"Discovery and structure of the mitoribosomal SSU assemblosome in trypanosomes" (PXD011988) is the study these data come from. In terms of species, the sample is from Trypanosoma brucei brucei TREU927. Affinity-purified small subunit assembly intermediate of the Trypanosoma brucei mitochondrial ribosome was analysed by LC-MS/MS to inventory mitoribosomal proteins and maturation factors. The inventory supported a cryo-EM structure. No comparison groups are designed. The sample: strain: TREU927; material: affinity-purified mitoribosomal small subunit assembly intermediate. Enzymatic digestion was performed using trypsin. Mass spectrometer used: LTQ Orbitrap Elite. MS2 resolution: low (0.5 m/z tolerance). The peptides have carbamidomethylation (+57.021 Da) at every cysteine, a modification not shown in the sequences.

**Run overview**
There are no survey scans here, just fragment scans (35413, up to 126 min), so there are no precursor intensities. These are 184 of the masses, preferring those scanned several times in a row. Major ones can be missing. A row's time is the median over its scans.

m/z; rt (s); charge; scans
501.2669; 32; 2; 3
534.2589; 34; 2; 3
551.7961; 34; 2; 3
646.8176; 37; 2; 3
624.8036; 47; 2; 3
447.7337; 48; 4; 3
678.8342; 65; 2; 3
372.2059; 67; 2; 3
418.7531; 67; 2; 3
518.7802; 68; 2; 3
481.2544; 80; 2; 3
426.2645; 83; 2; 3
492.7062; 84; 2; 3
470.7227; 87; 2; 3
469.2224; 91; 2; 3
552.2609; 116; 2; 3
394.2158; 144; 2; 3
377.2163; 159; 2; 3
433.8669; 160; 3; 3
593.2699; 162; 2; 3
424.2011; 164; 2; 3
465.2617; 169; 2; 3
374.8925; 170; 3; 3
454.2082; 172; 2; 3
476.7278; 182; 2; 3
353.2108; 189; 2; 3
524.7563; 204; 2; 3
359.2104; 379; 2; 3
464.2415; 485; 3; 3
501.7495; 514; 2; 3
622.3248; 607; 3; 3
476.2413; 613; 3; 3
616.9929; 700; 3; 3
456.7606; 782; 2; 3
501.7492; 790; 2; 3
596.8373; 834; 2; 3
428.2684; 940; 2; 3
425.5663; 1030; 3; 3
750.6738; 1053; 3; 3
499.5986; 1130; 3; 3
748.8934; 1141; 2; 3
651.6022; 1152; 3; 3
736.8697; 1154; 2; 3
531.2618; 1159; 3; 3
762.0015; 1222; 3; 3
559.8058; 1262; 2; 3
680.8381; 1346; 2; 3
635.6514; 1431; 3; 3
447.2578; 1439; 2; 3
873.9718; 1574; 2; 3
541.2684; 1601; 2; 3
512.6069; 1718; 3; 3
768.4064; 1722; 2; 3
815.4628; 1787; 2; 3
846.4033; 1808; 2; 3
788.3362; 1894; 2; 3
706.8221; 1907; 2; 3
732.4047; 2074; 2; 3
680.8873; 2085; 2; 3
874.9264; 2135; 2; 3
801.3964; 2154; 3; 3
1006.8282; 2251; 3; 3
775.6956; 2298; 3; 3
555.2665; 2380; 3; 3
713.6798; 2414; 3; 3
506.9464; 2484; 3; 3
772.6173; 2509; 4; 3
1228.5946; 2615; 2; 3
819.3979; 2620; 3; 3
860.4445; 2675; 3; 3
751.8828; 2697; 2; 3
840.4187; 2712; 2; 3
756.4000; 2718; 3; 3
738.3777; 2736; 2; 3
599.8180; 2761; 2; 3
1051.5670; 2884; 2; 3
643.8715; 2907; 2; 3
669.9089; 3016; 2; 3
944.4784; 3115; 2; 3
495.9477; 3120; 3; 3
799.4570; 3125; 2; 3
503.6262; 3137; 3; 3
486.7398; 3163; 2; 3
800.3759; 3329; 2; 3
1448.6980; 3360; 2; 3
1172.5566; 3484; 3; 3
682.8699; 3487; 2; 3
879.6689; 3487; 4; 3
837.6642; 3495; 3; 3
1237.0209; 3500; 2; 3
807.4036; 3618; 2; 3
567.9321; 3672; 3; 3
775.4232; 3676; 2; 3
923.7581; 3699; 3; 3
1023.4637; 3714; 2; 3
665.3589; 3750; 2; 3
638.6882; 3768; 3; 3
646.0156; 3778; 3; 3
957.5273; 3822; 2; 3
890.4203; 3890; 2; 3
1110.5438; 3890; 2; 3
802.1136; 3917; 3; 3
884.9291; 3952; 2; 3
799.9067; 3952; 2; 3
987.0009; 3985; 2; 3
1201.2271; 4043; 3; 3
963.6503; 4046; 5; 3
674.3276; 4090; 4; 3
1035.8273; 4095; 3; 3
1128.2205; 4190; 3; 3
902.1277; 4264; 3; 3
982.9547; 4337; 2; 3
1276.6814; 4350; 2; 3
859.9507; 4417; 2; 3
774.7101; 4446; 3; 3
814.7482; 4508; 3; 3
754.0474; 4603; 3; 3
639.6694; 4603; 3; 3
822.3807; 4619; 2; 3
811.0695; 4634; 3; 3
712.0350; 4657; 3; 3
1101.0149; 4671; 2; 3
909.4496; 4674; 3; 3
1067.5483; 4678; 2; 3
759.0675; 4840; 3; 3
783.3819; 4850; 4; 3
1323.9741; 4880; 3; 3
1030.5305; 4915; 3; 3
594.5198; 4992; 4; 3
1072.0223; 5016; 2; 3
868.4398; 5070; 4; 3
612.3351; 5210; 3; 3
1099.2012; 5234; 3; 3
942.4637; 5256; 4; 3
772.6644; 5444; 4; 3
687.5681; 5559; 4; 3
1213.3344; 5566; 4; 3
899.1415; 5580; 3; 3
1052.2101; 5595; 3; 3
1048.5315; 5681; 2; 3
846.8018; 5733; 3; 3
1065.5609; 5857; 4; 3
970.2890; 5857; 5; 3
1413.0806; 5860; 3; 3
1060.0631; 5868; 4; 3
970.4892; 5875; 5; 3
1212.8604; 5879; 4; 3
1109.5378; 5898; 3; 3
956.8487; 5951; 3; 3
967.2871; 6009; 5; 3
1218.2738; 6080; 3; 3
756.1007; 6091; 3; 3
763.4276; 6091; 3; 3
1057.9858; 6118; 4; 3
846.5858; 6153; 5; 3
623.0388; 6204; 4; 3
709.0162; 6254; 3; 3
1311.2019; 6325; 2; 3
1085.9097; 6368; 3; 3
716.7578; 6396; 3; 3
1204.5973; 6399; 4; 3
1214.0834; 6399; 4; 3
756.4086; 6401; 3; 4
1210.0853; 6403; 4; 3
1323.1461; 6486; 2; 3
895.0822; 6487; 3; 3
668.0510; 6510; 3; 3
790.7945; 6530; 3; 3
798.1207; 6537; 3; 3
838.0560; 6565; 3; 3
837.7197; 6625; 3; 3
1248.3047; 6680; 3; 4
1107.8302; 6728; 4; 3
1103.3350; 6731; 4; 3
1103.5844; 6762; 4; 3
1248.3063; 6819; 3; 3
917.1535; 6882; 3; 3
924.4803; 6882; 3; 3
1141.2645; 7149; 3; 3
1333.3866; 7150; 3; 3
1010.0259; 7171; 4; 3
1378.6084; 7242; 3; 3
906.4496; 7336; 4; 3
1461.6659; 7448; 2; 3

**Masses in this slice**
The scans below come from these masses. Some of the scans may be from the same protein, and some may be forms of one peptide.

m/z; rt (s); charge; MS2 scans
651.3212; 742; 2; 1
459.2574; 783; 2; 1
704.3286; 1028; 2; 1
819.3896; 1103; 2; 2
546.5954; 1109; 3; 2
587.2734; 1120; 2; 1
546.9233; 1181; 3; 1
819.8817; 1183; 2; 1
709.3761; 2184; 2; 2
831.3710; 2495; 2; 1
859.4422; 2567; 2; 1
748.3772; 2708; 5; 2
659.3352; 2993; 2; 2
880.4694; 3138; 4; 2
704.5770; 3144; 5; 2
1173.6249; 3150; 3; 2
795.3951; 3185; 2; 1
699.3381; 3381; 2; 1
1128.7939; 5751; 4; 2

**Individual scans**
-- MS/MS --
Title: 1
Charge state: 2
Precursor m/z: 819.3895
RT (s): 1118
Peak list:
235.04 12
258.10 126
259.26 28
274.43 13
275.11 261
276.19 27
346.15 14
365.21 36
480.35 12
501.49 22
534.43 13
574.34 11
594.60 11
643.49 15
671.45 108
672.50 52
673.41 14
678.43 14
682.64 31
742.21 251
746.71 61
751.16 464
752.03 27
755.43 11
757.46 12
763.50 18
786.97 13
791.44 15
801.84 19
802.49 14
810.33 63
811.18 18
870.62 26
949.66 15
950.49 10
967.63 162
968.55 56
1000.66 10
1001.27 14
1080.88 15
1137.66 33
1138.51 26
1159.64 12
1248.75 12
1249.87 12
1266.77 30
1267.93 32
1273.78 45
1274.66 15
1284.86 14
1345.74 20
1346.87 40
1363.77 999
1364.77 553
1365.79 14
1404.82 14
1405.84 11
Peaks accounted for: 365.21 = y3 +MSK, 480.35 = y4 +D, 757.46 = y6 +YN, 870.62 = y7 +L, 967.63 = y8 +P, 1137.66 = y10 +GL, 1266.77 = y11 +E, 1363.77 = y12 +P, 682.64 = y12²⁺, 751.16 = y13²⁺ +H, 275.11 = b2 +HH, 501.49 = b4 +PE, 671.45 = b6 +GL, 1273.78 = b11, 746.71 = b13²⁺ +MS, 1346.87 = y12-NH3, 742.21 = y13-H2O²⁺, 672.50 = b6 iso1, 968.55 = y8 iso1, 1138.51 = y10 iso1, 1274.66 = b11 iso1, 1364.77 = y12 iso1
Possible identities:
- HHPEGLPLYNDMSK - high, 99%
From: 50S ribosomal protein L13, putative (Tb04.5E12.380, Q580D5)

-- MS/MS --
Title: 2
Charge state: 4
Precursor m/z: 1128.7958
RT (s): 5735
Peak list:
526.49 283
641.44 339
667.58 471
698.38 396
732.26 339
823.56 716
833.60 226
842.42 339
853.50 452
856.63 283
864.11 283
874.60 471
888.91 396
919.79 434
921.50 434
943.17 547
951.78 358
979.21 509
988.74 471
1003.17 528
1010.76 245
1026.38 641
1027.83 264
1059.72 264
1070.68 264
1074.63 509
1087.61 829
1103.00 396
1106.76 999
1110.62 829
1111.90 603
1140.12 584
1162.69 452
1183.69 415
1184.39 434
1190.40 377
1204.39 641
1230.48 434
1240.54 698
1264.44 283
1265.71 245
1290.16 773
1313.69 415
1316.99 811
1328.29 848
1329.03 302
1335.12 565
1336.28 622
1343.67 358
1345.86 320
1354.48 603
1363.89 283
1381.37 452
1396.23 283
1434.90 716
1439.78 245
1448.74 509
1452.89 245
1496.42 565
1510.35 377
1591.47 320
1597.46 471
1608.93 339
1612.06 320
Peaks accounted for: nothing assigned
Possible identities: none found

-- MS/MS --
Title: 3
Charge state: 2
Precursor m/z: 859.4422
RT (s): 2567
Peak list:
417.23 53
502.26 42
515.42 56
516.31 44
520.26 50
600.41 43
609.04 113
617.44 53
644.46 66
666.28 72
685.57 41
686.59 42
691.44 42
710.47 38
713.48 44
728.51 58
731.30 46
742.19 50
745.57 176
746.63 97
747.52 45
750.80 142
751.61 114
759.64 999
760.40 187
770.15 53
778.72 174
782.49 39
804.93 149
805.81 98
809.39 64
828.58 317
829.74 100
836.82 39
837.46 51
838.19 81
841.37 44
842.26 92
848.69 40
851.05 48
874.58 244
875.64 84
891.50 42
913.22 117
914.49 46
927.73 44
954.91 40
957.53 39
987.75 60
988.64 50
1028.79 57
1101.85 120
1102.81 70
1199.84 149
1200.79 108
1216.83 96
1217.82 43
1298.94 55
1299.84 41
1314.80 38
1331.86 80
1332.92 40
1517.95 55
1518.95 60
Peaks accounted for: 515.42 = y4, 644.46 = y5 +E, 745.57 = y6 +T, 874.58 = y7 +E, 987.75 = y8 +I, 1101.85 = y9 +N, 1216.83 = y10 +D, 609.04 = y10²⁺, 1331.86 = y11 +D, 1517.95 = y12 +W, 759.64 = y12²⁺, 502.26 = b4, 617.44 = b5 +D, 731.30 = b6 +N, 728.51 = y6-NH3, 1199.84 = y10-NH3, 1314.80 = y11-NH3, 750.80 = y12-H2O²⁺, 713.48 = b6-H2O, 746.63 = y6 iso1, 875.64 = y7 iso1, 1102.81 = y9 iso1, 1200.79 = y10-NH3 iso1, 1217.82 = y10 iso1, 1332.92 = y11 iso1, 1518.95 = y12 iso1
Possible identities:
- TVWDDNIETEVLRK - high, 99%
From: Uncharacterized protein (Tb10.6k15.2510, Q38AG1)

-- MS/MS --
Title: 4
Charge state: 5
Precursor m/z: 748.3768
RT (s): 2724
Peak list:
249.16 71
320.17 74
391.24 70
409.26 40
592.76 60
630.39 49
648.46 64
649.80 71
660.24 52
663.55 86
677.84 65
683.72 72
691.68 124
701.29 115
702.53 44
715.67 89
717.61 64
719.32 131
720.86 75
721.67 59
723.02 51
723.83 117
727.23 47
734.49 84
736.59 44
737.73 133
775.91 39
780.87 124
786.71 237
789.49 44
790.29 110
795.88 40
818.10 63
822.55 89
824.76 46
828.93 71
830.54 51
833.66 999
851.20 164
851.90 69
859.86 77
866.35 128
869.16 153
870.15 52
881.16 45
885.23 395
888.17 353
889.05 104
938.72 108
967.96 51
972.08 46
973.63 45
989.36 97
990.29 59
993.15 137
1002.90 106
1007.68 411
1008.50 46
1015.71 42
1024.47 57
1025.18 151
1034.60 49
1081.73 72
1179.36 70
Peaks accounted for: nothing assigned
Possible identities: no peptide assigned

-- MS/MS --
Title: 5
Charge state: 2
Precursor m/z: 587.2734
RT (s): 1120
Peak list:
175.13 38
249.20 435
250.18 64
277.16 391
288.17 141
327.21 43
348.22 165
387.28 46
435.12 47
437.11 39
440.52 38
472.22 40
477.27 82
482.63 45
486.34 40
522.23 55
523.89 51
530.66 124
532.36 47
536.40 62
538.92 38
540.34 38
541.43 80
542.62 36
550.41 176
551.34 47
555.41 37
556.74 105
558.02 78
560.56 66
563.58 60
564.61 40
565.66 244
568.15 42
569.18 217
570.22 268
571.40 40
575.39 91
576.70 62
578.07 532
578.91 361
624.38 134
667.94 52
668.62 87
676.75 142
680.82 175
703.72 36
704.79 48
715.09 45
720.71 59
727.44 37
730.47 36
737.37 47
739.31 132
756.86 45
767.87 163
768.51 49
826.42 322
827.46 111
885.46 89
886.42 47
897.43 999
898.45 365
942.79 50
Peaks accounted for: 477.27 = y4, 624.38 = y5 +F, 739.31 = y6 +D, 826.42 = y7 +S, 897.43 = y8 +A, 530.66 = y9²⁺ +Y, 277.16 = b2 +LY, 550.41 = b5 +ASD, 532.36 = b5-H2O, 249.20 = a2, 348.22 = y3 or b3, 578.07 = parent-H2O²⁺, 551.34 = b5 iso1, 827.46 = y7 iso1, 898.45 = y8 iso1
Possible identities:
- LYASDFENSK - high, 99%
From: Uncharacterized protein (Tb10.6k15.2510, Q38AG1)

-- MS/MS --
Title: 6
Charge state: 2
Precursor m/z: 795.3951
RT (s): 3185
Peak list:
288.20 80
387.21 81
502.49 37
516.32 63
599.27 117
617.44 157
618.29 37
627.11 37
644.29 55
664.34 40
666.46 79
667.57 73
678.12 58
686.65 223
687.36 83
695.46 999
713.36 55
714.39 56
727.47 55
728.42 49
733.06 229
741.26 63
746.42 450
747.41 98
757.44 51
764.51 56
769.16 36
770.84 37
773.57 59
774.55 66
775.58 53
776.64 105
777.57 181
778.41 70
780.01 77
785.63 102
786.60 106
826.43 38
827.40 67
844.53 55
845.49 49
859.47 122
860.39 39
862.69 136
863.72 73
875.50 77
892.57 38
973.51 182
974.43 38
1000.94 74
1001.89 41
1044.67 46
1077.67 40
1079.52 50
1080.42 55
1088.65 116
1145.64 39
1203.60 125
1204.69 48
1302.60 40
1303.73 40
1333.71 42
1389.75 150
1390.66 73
Relative to scan 3, the neutral mass is about 128.09 Da lighter. Shifted by that mass: that scan's y5 to 516.32 (y4 here), y6 to 617.44 (y5 here), y7 to 746.42 (y6 here), y8 to 859.47 (y7 here), y10 to 1088.65 (y9 here).
Peaks accounted for: 288.20 = y2 +LR, 516.32 = y4 +EV, 617.44 = y5 +T, 746.42 = y6 +E, 859.47 = y7 +I, 1088.65 = y9 +DN, 1389.75 = y11 +WD, 695.46 = y11²⁺, 844.53 = b7, 1302.60 = b11, 599.27 = b5-H2O, 713.36 = b6-H2O, 714.39 = b6-NH3, 826.43 = b7-H2O, 827.40 = b7-NH3, 387.21 = b3 or y3, 973.51 = y8 or b8, 1203.60 = y10 or b10, 786.60 = parent-H2O²⁺, 618.29 = y5 iso1, 747.41 = y6 iso1, 860.39 = y7 iso1, 1303.73 = b11 iso1, 1390.66 = y11 iso1
Possible identities:
- TVWDDNIETEVLR - high, 99%
From: Uncharacterized protein (Tb10.6k15.2510, Q38AG1)

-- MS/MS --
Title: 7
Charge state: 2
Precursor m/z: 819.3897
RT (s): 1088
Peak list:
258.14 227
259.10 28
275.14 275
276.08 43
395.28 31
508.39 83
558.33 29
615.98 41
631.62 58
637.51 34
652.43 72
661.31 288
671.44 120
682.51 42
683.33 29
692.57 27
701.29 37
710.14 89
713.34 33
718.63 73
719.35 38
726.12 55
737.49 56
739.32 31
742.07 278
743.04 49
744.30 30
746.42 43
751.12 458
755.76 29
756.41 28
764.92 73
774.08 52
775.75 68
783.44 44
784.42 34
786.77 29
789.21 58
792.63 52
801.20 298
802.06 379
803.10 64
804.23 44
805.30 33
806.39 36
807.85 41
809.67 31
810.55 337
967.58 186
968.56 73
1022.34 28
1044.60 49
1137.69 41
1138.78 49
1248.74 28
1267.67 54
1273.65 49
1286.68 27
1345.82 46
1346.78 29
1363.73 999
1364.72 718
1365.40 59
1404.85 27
Same precursor as scan 1. Recurring here: scan 1's b2, b6, b11, y8, y10, y12, y12²⁺ and y13²⁺.
Peaks accounted for: 967.58 = y8, 1137.69 = y10 +GL, 1363.73 = y12 +PE, 682.51 = y12²⁺, 751.12 = y13²⁺ +H, 275.14 = b2 +HH, 558.33 = b5 +PEG, 671.44 = b6 +L, 1044.60 = b9 +PLY, 1273.65 = b11 +ND, 1404.85 = b12 +M, 739.32 = y6-H2O, 1248.74 = y11-H2O, 1345.82 = y12-H2O, 742.07 = y13-H2O²⁺, 258.14 = b2-NH3, 810.55 = parent-H2O²⁺, 968.56 = y8 iso1, 1364.72 = y12 iso1
Possible identities:
- HHPEGLPLYNDMSK - high, 99%
From: 50S ribosomal protein L13, putative (Tb04.5E12.380, Q580D5)

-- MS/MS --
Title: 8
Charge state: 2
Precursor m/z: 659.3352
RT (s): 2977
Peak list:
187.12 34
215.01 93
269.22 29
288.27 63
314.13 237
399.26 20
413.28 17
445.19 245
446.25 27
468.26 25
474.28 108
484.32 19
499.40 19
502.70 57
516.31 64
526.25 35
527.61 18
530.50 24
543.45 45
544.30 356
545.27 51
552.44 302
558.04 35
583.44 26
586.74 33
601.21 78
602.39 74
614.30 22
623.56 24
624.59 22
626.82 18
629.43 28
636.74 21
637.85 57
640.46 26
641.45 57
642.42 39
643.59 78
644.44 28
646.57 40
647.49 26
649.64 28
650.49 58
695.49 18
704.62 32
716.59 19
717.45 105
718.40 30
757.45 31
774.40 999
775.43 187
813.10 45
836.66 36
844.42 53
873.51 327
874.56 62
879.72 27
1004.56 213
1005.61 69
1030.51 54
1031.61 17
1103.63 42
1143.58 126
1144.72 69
Peaks accounted for: 288.27 = y2 +IR, 474.28 = y3 +W, 717.45 = y5 +DQ, 774.40 = y6 +G, 873.51 = y7 +V, 1004.56 = y8 +M, 1103.63 = y9 +V, 552.44 = y9²⁺, 215.01 = b2 +DV, 314.13 = b3 +V, 445.19 = b4 +M, 544.30 = b5 +V, 844.42 = b8 +GDQ, 1030.51 = b9 +W, 1143.58 = b10 +I, 757.45 = y6-NH3, 526.25 = b5-H2O, 187.12 = a2, 516.31 = a5, 650.49 = parent-H2O²⁺, 446.25 = b4 iso1, 545.27 = b5 iso1, 718.40 = y5 iso1, 775.43 = y6 iso1, 874.56 = y7 iso1, 1005.61 = y8 iso1, 1031.61 = b9 iso1, 1144.72 = b10 iso1
Possible identities:
- DVVMVGDQWIR - high, 99%
From: 50S ribosomal protein L13, putative (Tb04.5E12.380, Q580D5)

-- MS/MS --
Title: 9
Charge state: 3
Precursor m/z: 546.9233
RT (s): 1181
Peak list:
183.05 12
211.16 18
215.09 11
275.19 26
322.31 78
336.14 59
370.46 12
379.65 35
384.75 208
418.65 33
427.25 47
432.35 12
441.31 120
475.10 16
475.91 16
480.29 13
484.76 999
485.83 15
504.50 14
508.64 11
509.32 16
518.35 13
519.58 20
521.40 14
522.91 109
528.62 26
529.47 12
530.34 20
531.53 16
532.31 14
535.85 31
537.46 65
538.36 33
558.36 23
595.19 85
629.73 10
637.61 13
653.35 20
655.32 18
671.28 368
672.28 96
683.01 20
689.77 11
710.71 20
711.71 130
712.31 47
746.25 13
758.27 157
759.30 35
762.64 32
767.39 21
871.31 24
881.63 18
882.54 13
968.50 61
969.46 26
Against scan 7, this peptide measures about 0.98 Da heavier. Shared peaks include that scan's b2, b5 and b6.
Peaks accounted for: 595.19 = y5, 758.27 = y6 +Y, 379.65 = y6²⁺, 871.31 = y7 +L, 968.50 = y8 +P, 484.76 = y8²⁺, 275.19 = b2 +HH, 558.36 = b5 +PEG, 671.28 = b6 +L, 336.14 = b6²⁺, 384.75 = b7²⁺ +P, 441.31 = b8²⁺ +L, 522.91 = b9²⁺ +Y, 427.25 = y7-H2O²⁺, 653.35 = b6-H2O, 672.28 = b6 iso1, 759.30 = y6 iso1, 969.46 = y8 iso1
Possible identities:
- HHPEGLPLYN(deam)DMSK - high, 98%
From: 50S ribosomal protein L13, putative (Tb04.5E12.380, Q580D5)

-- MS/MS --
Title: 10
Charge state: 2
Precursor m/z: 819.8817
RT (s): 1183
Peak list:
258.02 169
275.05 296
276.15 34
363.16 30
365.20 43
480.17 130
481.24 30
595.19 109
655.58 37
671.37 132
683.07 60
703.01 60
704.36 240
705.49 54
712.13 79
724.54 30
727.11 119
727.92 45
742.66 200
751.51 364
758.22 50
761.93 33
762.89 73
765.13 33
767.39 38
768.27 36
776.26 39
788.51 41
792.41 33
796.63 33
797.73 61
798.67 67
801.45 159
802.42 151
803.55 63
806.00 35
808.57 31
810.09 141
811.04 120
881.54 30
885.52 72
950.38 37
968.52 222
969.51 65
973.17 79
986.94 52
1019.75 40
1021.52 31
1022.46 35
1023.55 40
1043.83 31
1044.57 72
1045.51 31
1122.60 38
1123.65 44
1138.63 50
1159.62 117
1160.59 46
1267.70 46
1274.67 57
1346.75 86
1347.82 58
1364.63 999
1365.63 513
The same neutral mass as scan 9, in a different charge state and at about the same time. Shared peaks include scan 9's b2, b6, y5, y6 and y8.
Peaks accounted for: 365.20 = y3 +MSK, 480.17 = y4 +D, 595.19 = y5 +N(deam), 758.22 = y6 +Y, 968.52 = y8 +PL, 1138.63 = y10 +GL, 1267.70 = y11 +E, 1364.63 = y12 +P, 683.07 = y12²⁺, 751.51 = y13²⁺ +H, 275.05 = b2 +HH, 671.37 = b6, 881.54 = b8 +PL, 1044.57 = b9 +Y, 1159.62 = b10 +N(deam), 1274.67 = b11 +D, 950.38 = y8-H2O, 1346.75 = y12-H2O, 258.02 = b2-NH3, 481.24 = y4 iso1, 969.51 = y8 iso1, 1045.51 = b9 iso1, 1160.59 = b10 iso1, 1347.82 = y12-H2O iso1, 1365.63 = y12 iso1
Possible identities:
- HHPEGLPLYN(deam)DMSK - high, 99%
From: 50S ribosomal protein L13, putative (Tb04.5E12.380, Q580D5)

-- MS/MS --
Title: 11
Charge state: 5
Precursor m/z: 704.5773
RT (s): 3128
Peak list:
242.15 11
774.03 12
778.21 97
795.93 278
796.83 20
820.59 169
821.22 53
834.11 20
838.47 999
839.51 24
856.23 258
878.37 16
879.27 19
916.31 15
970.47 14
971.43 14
Peaks accounted for: 838.47 = y16-H2O²⁺ or y23-H2O³⁺
Possible identities:
- VAAVAAQYITGQHRPDFTPGMITGDHVVIVNIK - low, 60%
From: 50S ribosomal protein L13, putative (Tb04.5E12.380, Q580D5), if the peptide is right

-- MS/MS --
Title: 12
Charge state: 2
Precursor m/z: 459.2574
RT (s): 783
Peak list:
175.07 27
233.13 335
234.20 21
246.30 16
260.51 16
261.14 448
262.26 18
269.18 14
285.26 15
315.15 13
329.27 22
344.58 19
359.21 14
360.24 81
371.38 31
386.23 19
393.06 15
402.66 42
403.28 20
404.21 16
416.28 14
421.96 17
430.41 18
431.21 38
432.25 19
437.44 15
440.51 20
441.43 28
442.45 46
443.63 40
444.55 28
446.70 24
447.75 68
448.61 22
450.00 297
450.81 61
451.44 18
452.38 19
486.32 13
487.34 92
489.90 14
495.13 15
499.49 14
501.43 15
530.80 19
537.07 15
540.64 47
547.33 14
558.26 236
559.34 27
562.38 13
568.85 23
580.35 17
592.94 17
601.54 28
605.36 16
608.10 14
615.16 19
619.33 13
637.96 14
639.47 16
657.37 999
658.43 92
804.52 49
Peaks accounted for: 487.34 = y5, 558.26 = y6 +A, 657.37 = y7 +V, 329.27 = y7²⁺, 804.52 = y8 +F, 402.66 = y8²⁺, 261.14 = b2 +IF, 360.24 = b3 +V, 431.21 = b4 +A, 233.13 = a2, 450.00 = parent-H2O²⁺, 559.34 = y6 iso1, 658.43 = y7 iso1
Possible identities:
- IFVAPGGEK - fairly high, 95%
From: Uncharacterized protein (Tb10.6k15.2510, Q38AG1)

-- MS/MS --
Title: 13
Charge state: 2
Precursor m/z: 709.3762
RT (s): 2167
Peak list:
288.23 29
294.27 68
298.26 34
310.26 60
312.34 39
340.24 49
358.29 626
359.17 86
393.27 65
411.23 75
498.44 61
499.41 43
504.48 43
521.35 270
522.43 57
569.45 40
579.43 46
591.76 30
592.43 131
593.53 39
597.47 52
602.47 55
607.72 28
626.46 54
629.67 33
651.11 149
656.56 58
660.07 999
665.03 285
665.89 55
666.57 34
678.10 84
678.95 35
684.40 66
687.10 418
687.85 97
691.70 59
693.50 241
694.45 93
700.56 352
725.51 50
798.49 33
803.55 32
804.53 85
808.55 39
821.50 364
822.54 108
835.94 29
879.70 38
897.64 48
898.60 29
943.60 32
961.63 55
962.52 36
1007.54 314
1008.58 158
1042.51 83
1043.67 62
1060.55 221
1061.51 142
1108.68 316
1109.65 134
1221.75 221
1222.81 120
Peaks accounted for: 358.29 = y4, 521.35 = y5 +Y, 592.43 = y6 +A, 693.50 = y7 +T, 821.50 = y8 +Q, 1007.54 = y9 +W, 1108.68 = y10 +T, 1221.75 = y11 +I, 660.07 = y12²⁺ +P, 310.26 = b3 +VPI, 597.47 = b5 +TW, 725.51 = b6 +Q, 897.64 = b8 +TA, 1060.55 = b9 +Y, 340.24 = y4-H2O, 803.55 = y8-H2O, 804.53 = y8-NH3, 651.11 = y12-H2O²⁺, 393.27 = b4-H2O, 579.43 = b5-H2O, 808.55 = b7-H2O, 1042.51 = b9-H2O, 569.45 = a5, 798.49 = a7, 700.56 = parent-H2O²⁺, 359.17 = y4 iso1, 522.43 = y5 iso1, 593.53 = y6 iso1, 694.45 = y7 iso1, 822.54 = y8 iso1, 898.60 = b8 iso1, 1008.58 = y9 iso1, 1061.51 = b9 iso1, 1109.65 = y10 iso1, 1222.81 = y11 iso1
Possible identities:
- VPITWQTAYPGGK - high, 99%
From: 50S ribosomal protein L13, putative (Tb04.5E12.380, Q580D5)

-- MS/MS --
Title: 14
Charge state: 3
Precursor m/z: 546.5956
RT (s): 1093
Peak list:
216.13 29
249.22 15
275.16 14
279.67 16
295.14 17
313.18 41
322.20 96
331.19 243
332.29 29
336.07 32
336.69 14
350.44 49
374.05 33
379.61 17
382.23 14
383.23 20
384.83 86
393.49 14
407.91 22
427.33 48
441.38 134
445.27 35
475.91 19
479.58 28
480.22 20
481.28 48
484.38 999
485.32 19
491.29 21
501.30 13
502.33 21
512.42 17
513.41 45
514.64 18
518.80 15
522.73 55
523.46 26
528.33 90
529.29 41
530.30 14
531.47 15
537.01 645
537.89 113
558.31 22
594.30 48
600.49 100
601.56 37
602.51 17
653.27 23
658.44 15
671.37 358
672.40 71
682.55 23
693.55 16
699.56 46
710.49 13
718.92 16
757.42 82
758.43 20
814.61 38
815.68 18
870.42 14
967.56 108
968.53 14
The same neutral mass as scan 7, at another charge and at about the same time. The peaks in common include that scan's b5, b6, y8 and y12²⁺.
Peaks accounted for: 480.22 = y4, 594.30 = y5 +N, 757.42 = y6 +Y, 967.56 = y8 +PL, 484.38 = y8²⁺, 682.55 = y12²⁺, 558.31 = b5, 671.37 = b6 +L, 384.83 = b7²⁺ +P, 441.38 = b8²⁺ +L, 522.73 = b9²⁺ +Y, 216.13 = y2-H2O, 672.40 = b6 iso1, 758.43 = y6 iso1, 968.53 = y8 iso1
Possible identities:
- HHPEGLPLYNDMSK - high, 99%
From: 50S ribosomal protein L13, putative (Tb04.5E12.380, Q580D5)

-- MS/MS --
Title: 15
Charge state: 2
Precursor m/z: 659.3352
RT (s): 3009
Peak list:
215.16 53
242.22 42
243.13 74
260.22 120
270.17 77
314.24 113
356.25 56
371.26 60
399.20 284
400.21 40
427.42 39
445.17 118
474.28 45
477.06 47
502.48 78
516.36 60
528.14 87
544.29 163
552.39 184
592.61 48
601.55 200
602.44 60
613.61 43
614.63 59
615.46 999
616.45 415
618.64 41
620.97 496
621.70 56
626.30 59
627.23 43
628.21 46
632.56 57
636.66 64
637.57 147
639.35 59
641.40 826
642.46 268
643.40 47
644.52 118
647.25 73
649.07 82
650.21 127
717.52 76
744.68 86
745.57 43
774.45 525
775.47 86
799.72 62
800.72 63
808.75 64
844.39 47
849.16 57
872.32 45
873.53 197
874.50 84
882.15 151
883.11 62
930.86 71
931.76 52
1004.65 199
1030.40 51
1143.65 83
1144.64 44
The same precursor as scan 8. Recurring here: scan 8's b9, b10, y3, y5, y6, y7, y8 and y9²⁺.
Peaks accounted for: 474.28 = y3 +WIR, 602.44 = y4 +Q, 717.52 = y5 +D, 774.45 = y6 +G, 873.53 = y7 +V, 1004.65 = y8 +M, 552.39 = y9²⁺ +V, 215.16 = b2 +DV, 314.24 = b3 +V, 445.17 = b4 +M, 544.29 = b5 +V, 844.39 = b8 +GDQ, 1030.40 = b9 +W, 1143.65 = b10 +I, 270.17 = y2-H2O, 516.36 = a5, 650.21 = parent-H2O²⁺, 775.47 = y6 iso1, 874.50 = y7 iso1, 1144.64 = b10 iso1
Possible identities:
- DVVMVGDQWIR - high, 99%
From: 50S ribosomal protein L13, putative (Tb04.5E12.380, Q580D5)

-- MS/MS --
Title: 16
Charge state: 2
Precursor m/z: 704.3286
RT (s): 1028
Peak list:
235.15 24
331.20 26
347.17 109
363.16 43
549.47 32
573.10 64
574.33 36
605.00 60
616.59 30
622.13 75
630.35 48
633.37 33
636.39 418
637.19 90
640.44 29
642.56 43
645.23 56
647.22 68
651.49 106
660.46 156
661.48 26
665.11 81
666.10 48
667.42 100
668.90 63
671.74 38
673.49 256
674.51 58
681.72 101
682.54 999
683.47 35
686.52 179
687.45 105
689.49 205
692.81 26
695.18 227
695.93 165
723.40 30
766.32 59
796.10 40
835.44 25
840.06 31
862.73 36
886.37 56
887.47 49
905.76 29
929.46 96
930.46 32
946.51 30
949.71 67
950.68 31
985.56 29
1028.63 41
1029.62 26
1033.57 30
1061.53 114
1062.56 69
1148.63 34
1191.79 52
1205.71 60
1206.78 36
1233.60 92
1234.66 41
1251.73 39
Peaks accounted for: nothing assigned
Possible identities: no reliable match

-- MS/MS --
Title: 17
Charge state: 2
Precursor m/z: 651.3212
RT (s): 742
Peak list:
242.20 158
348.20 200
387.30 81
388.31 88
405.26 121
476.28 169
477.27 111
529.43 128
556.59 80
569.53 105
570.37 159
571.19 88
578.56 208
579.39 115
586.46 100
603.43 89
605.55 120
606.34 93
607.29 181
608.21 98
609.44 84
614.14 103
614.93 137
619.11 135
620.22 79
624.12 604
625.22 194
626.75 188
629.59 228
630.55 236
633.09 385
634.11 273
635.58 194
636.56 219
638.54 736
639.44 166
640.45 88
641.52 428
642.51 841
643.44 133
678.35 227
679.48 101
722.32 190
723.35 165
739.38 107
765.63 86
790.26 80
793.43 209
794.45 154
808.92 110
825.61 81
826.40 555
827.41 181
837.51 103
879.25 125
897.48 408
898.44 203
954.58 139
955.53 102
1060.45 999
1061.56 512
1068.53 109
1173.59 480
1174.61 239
Against scan 5, this peptide measures about 128.10 Da heavier. Shared peaks include that scan's y4, y5, y6, y7 and y8. Moved by the same mass: scan 5's b2 to 405.26 (b3 here), b5 to 678.35 (b6 here).
Peaks accounted for: 348.20 = y3 +NSK, 477.27 = y4 +E, 624.12 = y5 +F, 739.38 = y6 +D, 826.40 = y7 +S, 897.48 = y8 +A, 1060.45 = y9 +Y, 1173.59 = y10 +L, 242.20 = b2 +KL, 405.26 = b3 +Y, 476.28 = b4 +A, 678.35 = b6 +SD, 954.58 = b8 +FE, 1068.53 = b9 +N, 607.29 = y5-NH3, 722.32 = y6-NH3, 387.30 = b3-H2O, 388.31 = b3-NH3, 642.51 = parent-H2O²⁺, 625.22 = y5 iso1, 679.48 = b6 iso1, 827.41 = y7 iso1, 898.44 = y8 iso1, 955.53 = b8 iso1, 1061.56 = y9 iso1, 1174.61 = y10 iso1
Possible identities:
- KLYASDFENSK - high, 99%
From: Uncharacterized protein (Tb10.6k15.2510, Q38AG1)

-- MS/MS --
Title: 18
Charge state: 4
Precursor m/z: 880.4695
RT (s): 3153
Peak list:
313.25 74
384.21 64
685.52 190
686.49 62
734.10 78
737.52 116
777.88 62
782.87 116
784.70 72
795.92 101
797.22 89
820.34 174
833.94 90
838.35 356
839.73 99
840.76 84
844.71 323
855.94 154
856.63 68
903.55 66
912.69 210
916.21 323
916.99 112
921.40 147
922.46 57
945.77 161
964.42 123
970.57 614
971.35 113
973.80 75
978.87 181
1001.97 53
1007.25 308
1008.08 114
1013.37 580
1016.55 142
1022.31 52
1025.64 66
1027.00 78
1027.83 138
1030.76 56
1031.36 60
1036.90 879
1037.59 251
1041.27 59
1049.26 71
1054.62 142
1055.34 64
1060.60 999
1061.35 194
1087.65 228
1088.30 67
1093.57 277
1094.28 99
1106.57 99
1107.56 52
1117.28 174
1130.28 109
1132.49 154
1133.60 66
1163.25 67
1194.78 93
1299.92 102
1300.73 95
Peaks accounted for: 685.52 = y6, 784.70 = y7 +V, 1093.57 = y10 +GDH, 1194.78 = y11 +T, 797.22 = y15²⁺, 1027.00 = y19²⁺, 844.71 = y23³⁺, 916.21 = y25³⁺ +IT, 1060.60 = y29³⁺, 1117.28 = y31³⁺ +AV, 734.10 = b14²⁺, 1041.27 = b20²⁺, 1106.57 = b21²⁺ +M, 1163.25 = b22²⁺ +I, 1299.92 = b25²⁺ +TGD, 945.77 = b27³⁺ +HV, 1016.55 = b29³⁺ +VI, 903.55 = y8-H2O, 313.25 = a4, 782.87 = y21³⁺ or b15²⁺, 921.40 = y8 or y17²⁺, 964.42 = b18²⁺ or y26-H2O³⁺, 970.57 = y26³⁺ or b10-H2O, 978.87 = y18²⁺ or b28³⁺, 1036.90 = y28³⁺ or y9, 686.49 = y6 iso1
Possible identities:
- VAAVAAQYITGQHRPDFTPGMITGDHVVIVNIK - high, 99%
From: 50S ribosomal protein L13, putative (Tb04.5E12.380, Q580D5)

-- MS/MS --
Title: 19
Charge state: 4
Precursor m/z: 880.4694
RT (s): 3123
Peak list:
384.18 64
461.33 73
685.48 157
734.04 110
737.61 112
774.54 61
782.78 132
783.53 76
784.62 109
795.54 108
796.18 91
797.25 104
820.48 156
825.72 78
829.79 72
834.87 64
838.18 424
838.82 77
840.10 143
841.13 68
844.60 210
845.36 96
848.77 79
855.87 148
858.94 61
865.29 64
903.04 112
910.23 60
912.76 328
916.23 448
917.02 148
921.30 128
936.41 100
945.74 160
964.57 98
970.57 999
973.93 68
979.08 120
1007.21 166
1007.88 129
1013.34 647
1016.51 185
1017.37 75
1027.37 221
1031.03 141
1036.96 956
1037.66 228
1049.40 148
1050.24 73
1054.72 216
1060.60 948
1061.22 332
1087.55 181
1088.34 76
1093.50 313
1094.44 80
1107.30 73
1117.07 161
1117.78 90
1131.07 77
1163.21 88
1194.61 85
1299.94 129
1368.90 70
Same precursor as scan 18. Shared peaks include that scan's y7, y11, y15²⁺, y19²⁺, y23³⁺, y25³⁺, y29³⁺ and y31³⁺.
Peaks accounted for: 685.48 = y6, 784.62 = y7 +V, 461.33 = y8²⁺ +H, 1194.61 = y11 +TGD, 797.25 = y15²⁺, 921.30 = y17²⁺ +FT, 1027.37 = y19²⁺ +PD, 825.72 = y22³⁺ +QHR, 844.60 = y23³⁺ +G, 916.23 = y25³⁺ +IT, 1013.34 = y27³⁺ +QY, 1060.60 = y29³⁺ +AA, 1117.07 = y31³⁺ +AV, 774.54 = b8, 734.04 = b14²⁺, 840.10 = b16²⁺ +PD, 1163.21 = b22²⁺, 1299.94 = b25²⁺ +TGD, 912.76 = b26³⁺ +H, 945.74 = b27³⁺ +V, 1016.51 = b29³⁺ +VI, 1049.40 = b30³⁺ +V, 782.78 = b15²⁺ or y21³⁺, 970.57 = y26³⁺ or b10-H2O, 1036.96 = y28³⁺ or y9, 1087.55 = b31³⁺ or y30-H2O³⁺, 1093.50 = y10 or y30³⁺
Possible identities:
- VAAVAAQYITGQHRPDFTPGMITGDHVVIVNIK - high, 99%
From: 50S ribosomal protein L13, putative (Tb04.5E12.380, Q580D5)

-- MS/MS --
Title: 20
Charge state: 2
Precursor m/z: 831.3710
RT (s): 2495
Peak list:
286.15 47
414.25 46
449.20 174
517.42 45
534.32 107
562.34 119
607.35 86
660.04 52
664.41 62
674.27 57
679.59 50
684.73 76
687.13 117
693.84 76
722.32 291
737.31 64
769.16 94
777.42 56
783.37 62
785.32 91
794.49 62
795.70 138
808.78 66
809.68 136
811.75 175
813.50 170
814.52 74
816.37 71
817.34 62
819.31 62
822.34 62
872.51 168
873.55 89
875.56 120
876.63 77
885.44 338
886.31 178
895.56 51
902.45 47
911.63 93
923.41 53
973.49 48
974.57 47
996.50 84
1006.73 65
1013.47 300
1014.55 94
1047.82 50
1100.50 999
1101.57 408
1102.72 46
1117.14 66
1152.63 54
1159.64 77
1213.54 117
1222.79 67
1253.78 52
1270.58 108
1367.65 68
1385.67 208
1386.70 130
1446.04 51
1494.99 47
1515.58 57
Peaks accounted for: 607.35 = y5, 722.32 = y6 +D, 885.44 = y7 +Y, 1013.47 = y8 +Q, 1100.50 = y9 +S, 1213.54 = y10 +L, 1270.58 = y11 +G, 1385.67 = y12 +D, 449.20 = b4, 562.34 = b5 +L, 777.42 = b7 +SQ, 1515.58 = b13, 996.50 = y8-NH3, 1367.65 = y12-H2O, 923.41 = b8-NH3, 534.32 = a5, 822.34 = parent-H2O²⁺, 886.31 = y7 iso1, 1014.55 = y8 iso1, 1101.57 = y9 iso1, 1386.70 = y12 iso1
Possible identities:
- YLDGLSQYDMEEAK - high, 99%
From: Uncharacterized protein (Tb10.6k15.2510, Q38AG1)

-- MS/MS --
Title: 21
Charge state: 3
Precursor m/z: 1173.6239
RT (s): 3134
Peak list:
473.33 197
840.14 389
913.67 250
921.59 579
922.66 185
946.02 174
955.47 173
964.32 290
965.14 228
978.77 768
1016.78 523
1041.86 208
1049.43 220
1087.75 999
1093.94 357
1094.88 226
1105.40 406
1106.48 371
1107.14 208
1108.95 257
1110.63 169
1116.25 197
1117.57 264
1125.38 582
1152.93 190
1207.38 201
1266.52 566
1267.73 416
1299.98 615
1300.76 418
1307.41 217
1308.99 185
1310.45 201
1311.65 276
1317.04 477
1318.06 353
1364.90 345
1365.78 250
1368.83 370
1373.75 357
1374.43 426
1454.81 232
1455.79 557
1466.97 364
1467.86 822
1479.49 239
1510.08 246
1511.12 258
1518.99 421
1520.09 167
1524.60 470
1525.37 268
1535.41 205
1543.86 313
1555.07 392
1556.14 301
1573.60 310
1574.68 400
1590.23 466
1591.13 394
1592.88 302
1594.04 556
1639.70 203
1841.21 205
The same neutral mass as scan 19, at another charge and at about the same time. The peaks in common include that scan's b16²⁺, b25²⁺ and b30³⁺.
Peaks accounted for: 473.33 = y4, 921.59 = y8, 1592.88 = y15, 1841.21 = y17 +FT, 1105.40 = y20²⁺ +RPD, 1266.52 = y23²⁺ +GQH, 1317.04 = y24²⁺ +T, 1454.81 = y26²⁺ +YI, 1518.99 = y27²⁺ +Q, 1590.23 = y29²⁺ +AA, 1639.70 = y30²⁺ +V, 1310.45 = b13, 840.14 = b16²⁺ +RPD, 913.67 = b17²⁺ +F, 1299.98 = b25²⁺, 1573.60 = b30²⁺, 1049.43 = b30³⁺, 955.47 = b18-NH3²⁺ or b18-H2O²⁺, 964.32 = b18²⁺ or y26-H2O³⁺, 978.77 = y18²⁺ or b28³⁺, 1466.97 = b14 or b28²⁺, 922.66 = y8 iso1
Possible identities:
- VAAVAAQYITGQHRPDFTPGMITGDHVVIVNIK - high, 99%
From: 50S ribosomal protein L13, putative (Tb04.5E12.380, Q580D5)

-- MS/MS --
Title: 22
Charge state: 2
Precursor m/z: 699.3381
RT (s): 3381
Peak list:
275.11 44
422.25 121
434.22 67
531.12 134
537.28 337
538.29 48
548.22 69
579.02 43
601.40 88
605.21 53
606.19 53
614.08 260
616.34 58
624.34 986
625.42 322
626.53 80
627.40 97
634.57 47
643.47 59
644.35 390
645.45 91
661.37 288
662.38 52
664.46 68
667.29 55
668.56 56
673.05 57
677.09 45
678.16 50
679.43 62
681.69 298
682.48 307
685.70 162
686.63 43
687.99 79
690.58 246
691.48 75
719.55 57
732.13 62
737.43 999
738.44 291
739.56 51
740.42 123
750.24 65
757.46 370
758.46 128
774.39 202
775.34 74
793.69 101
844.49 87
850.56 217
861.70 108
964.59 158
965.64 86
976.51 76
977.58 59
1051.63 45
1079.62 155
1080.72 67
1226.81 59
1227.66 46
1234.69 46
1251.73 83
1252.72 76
Peaks accounted for: 275.11 = y2 +QK, 422.25 = y3 +F, 537.28 = y4 +D, 624.34 = y5 +S, 737.43 = y6 +L, 850.56 = y7 +I, 964.59 = y8 +N, 1079.62 = y9 +D, 614.08 = y10²⁺ +F, 434.22 = b4, 548.22 = b5 +N, 661.37 = b6 +I, 774.39 = b7 +L, 976.51 = b9 +SD, 1251.73 = b11 +FQ, 719.55 = y6-H2O, 643.47 = b6-H2O, 644.35 = b6-NH3, 757.46 = b7-NH3, 844.49 = b8-NH3, 1234.69 = b11-NH3, 690.58 = parent-H2O²⁺, 538.29 = y4 iso1, 625.42 = y5 iso1, 645.45 = b6-NH3 iso1, 662.38 = b6 iso1, 738.44 = y6 iso1, 758.46 = b7-NH3 iso1, 775.34 = b7 iso1, 965.64 = y8 iso1, 977.58 = b9 iso1, 1080.72 = y9 iso1, 1252.72 = b11 iso1
Possible identities:
- GNFDNILSDFQK - high, 99%
From: Uncharacterized protein (Tb10.6k15.2510, Q38AG1)

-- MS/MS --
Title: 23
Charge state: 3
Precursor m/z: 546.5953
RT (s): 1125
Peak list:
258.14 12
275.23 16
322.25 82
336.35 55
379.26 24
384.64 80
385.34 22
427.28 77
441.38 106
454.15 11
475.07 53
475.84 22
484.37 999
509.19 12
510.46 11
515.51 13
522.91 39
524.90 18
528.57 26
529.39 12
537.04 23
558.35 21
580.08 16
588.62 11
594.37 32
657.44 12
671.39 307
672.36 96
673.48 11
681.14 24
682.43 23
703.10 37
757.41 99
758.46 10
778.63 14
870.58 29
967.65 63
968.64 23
The same neutral mass as scan 1, at another charge and at about the same time. Recurring here: that scan's b2, b6, y6, y7, y8 and y12²⁺.
Peaks accounted for: 594.37 = y5, 757.41 = y6 +Y, 379.26 = y6²⁺, 870.58 = y7 +L, 967.65 = y8 +P, 484.37 = y8²⁺, 682.43 = y12²⁺, 275.23 = b2 +HH, 558.35 = b5 +PEG, 671.39 = b6 +L, 336.35 = b6²⁺, 384.64 = b7²⁺ +P, 441.38 = b8²⁺ +L, 522.91 = b9²⁺ +Y, 703.10 = b12²⁺ +NDM, 672.36 = b6 iso1, 758.46 = y6 iso1, 968.64 = y8 iso1
Possible identities:
- HHPEGLPLYNDMSK - high, 99%
From: 50S ribosomal protein L13, putative (Tb04.5E12.380, Q580D5)

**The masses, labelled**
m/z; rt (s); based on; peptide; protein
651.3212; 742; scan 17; KLYASDFENSK; Uncharacterized protein (Q38AG1)
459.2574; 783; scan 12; IFVAPGGEK; Uncharacterized protein (Q38AG1)
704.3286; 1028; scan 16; unknown; -
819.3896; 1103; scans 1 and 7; HHPEGLPLYNDMSK; Tb04.5E12.380
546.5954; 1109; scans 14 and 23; HHPEGLPLYNDMSK; Tb04.5E12.380
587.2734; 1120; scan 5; LYASDFENSK; Uncharacterized protein (Q38AG1)
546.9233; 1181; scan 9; HHPEGLPLYN(deam)DMSK; Tb04.5E12.380
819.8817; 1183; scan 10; HHPEGLPLYN(deam)DMSK; Tb04.5E12.380
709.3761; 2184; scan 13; VPITWQTAYPGGK; Tb04.5E12.380
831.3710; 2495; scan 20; YLDGLSQYDMEEAK; Uncharacterized protein (Q38AG1)
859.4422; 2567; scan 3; TVWDDNIETEVLRK; Uncharacterized protein (Q38AG1)
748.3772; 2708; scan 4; unknown; -
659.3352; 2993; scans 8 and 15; DVVMVGDQWIR; Tb04.5E12.380
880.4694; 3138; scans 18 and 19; VAAVAAQYITGQHRPDFTPGMITGDHVVIVNIK; Tb04.5E12.380
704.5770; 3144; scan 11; VAAVAAQYITGQHRPDFTPGMITGDHVVIVNIK (uncertain); Tb04.5E12.380, if the peptide is right
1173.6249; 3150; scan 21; VAAVAAQYITGQHRPDFTPGMITGDHVVIVNIK; Tb04.5E12.380
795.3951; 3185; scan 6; TVWDDNIETEVLR; Uncharacterized protein (Q38AG1)
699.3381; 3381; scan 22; GNFDNILSDFQK; Uncharacterized protein (Q38AG1)
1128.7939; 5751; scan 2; unknown; -

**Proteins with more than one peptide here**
- Scans 1, 7, 8, 9, 10, 13, 14, 15, 18, 19, 21 and 23: 4 peptides of 50S ribosomal protein L13, putative (Tb04.5E12.380, Q580D5). These scans cover residues 21-34 and 57-113 of its 202 residues. Scan 11 may belong here too.
- Scans 3, 5, 6, 12, 17, 20 and 22: 7 peptides of Uncharacterized protein (Tb10.6k15.2510, Q38AG1). These scans cover residues 26-36, 61-72, 141-149 and 225-252 of its 255 residues.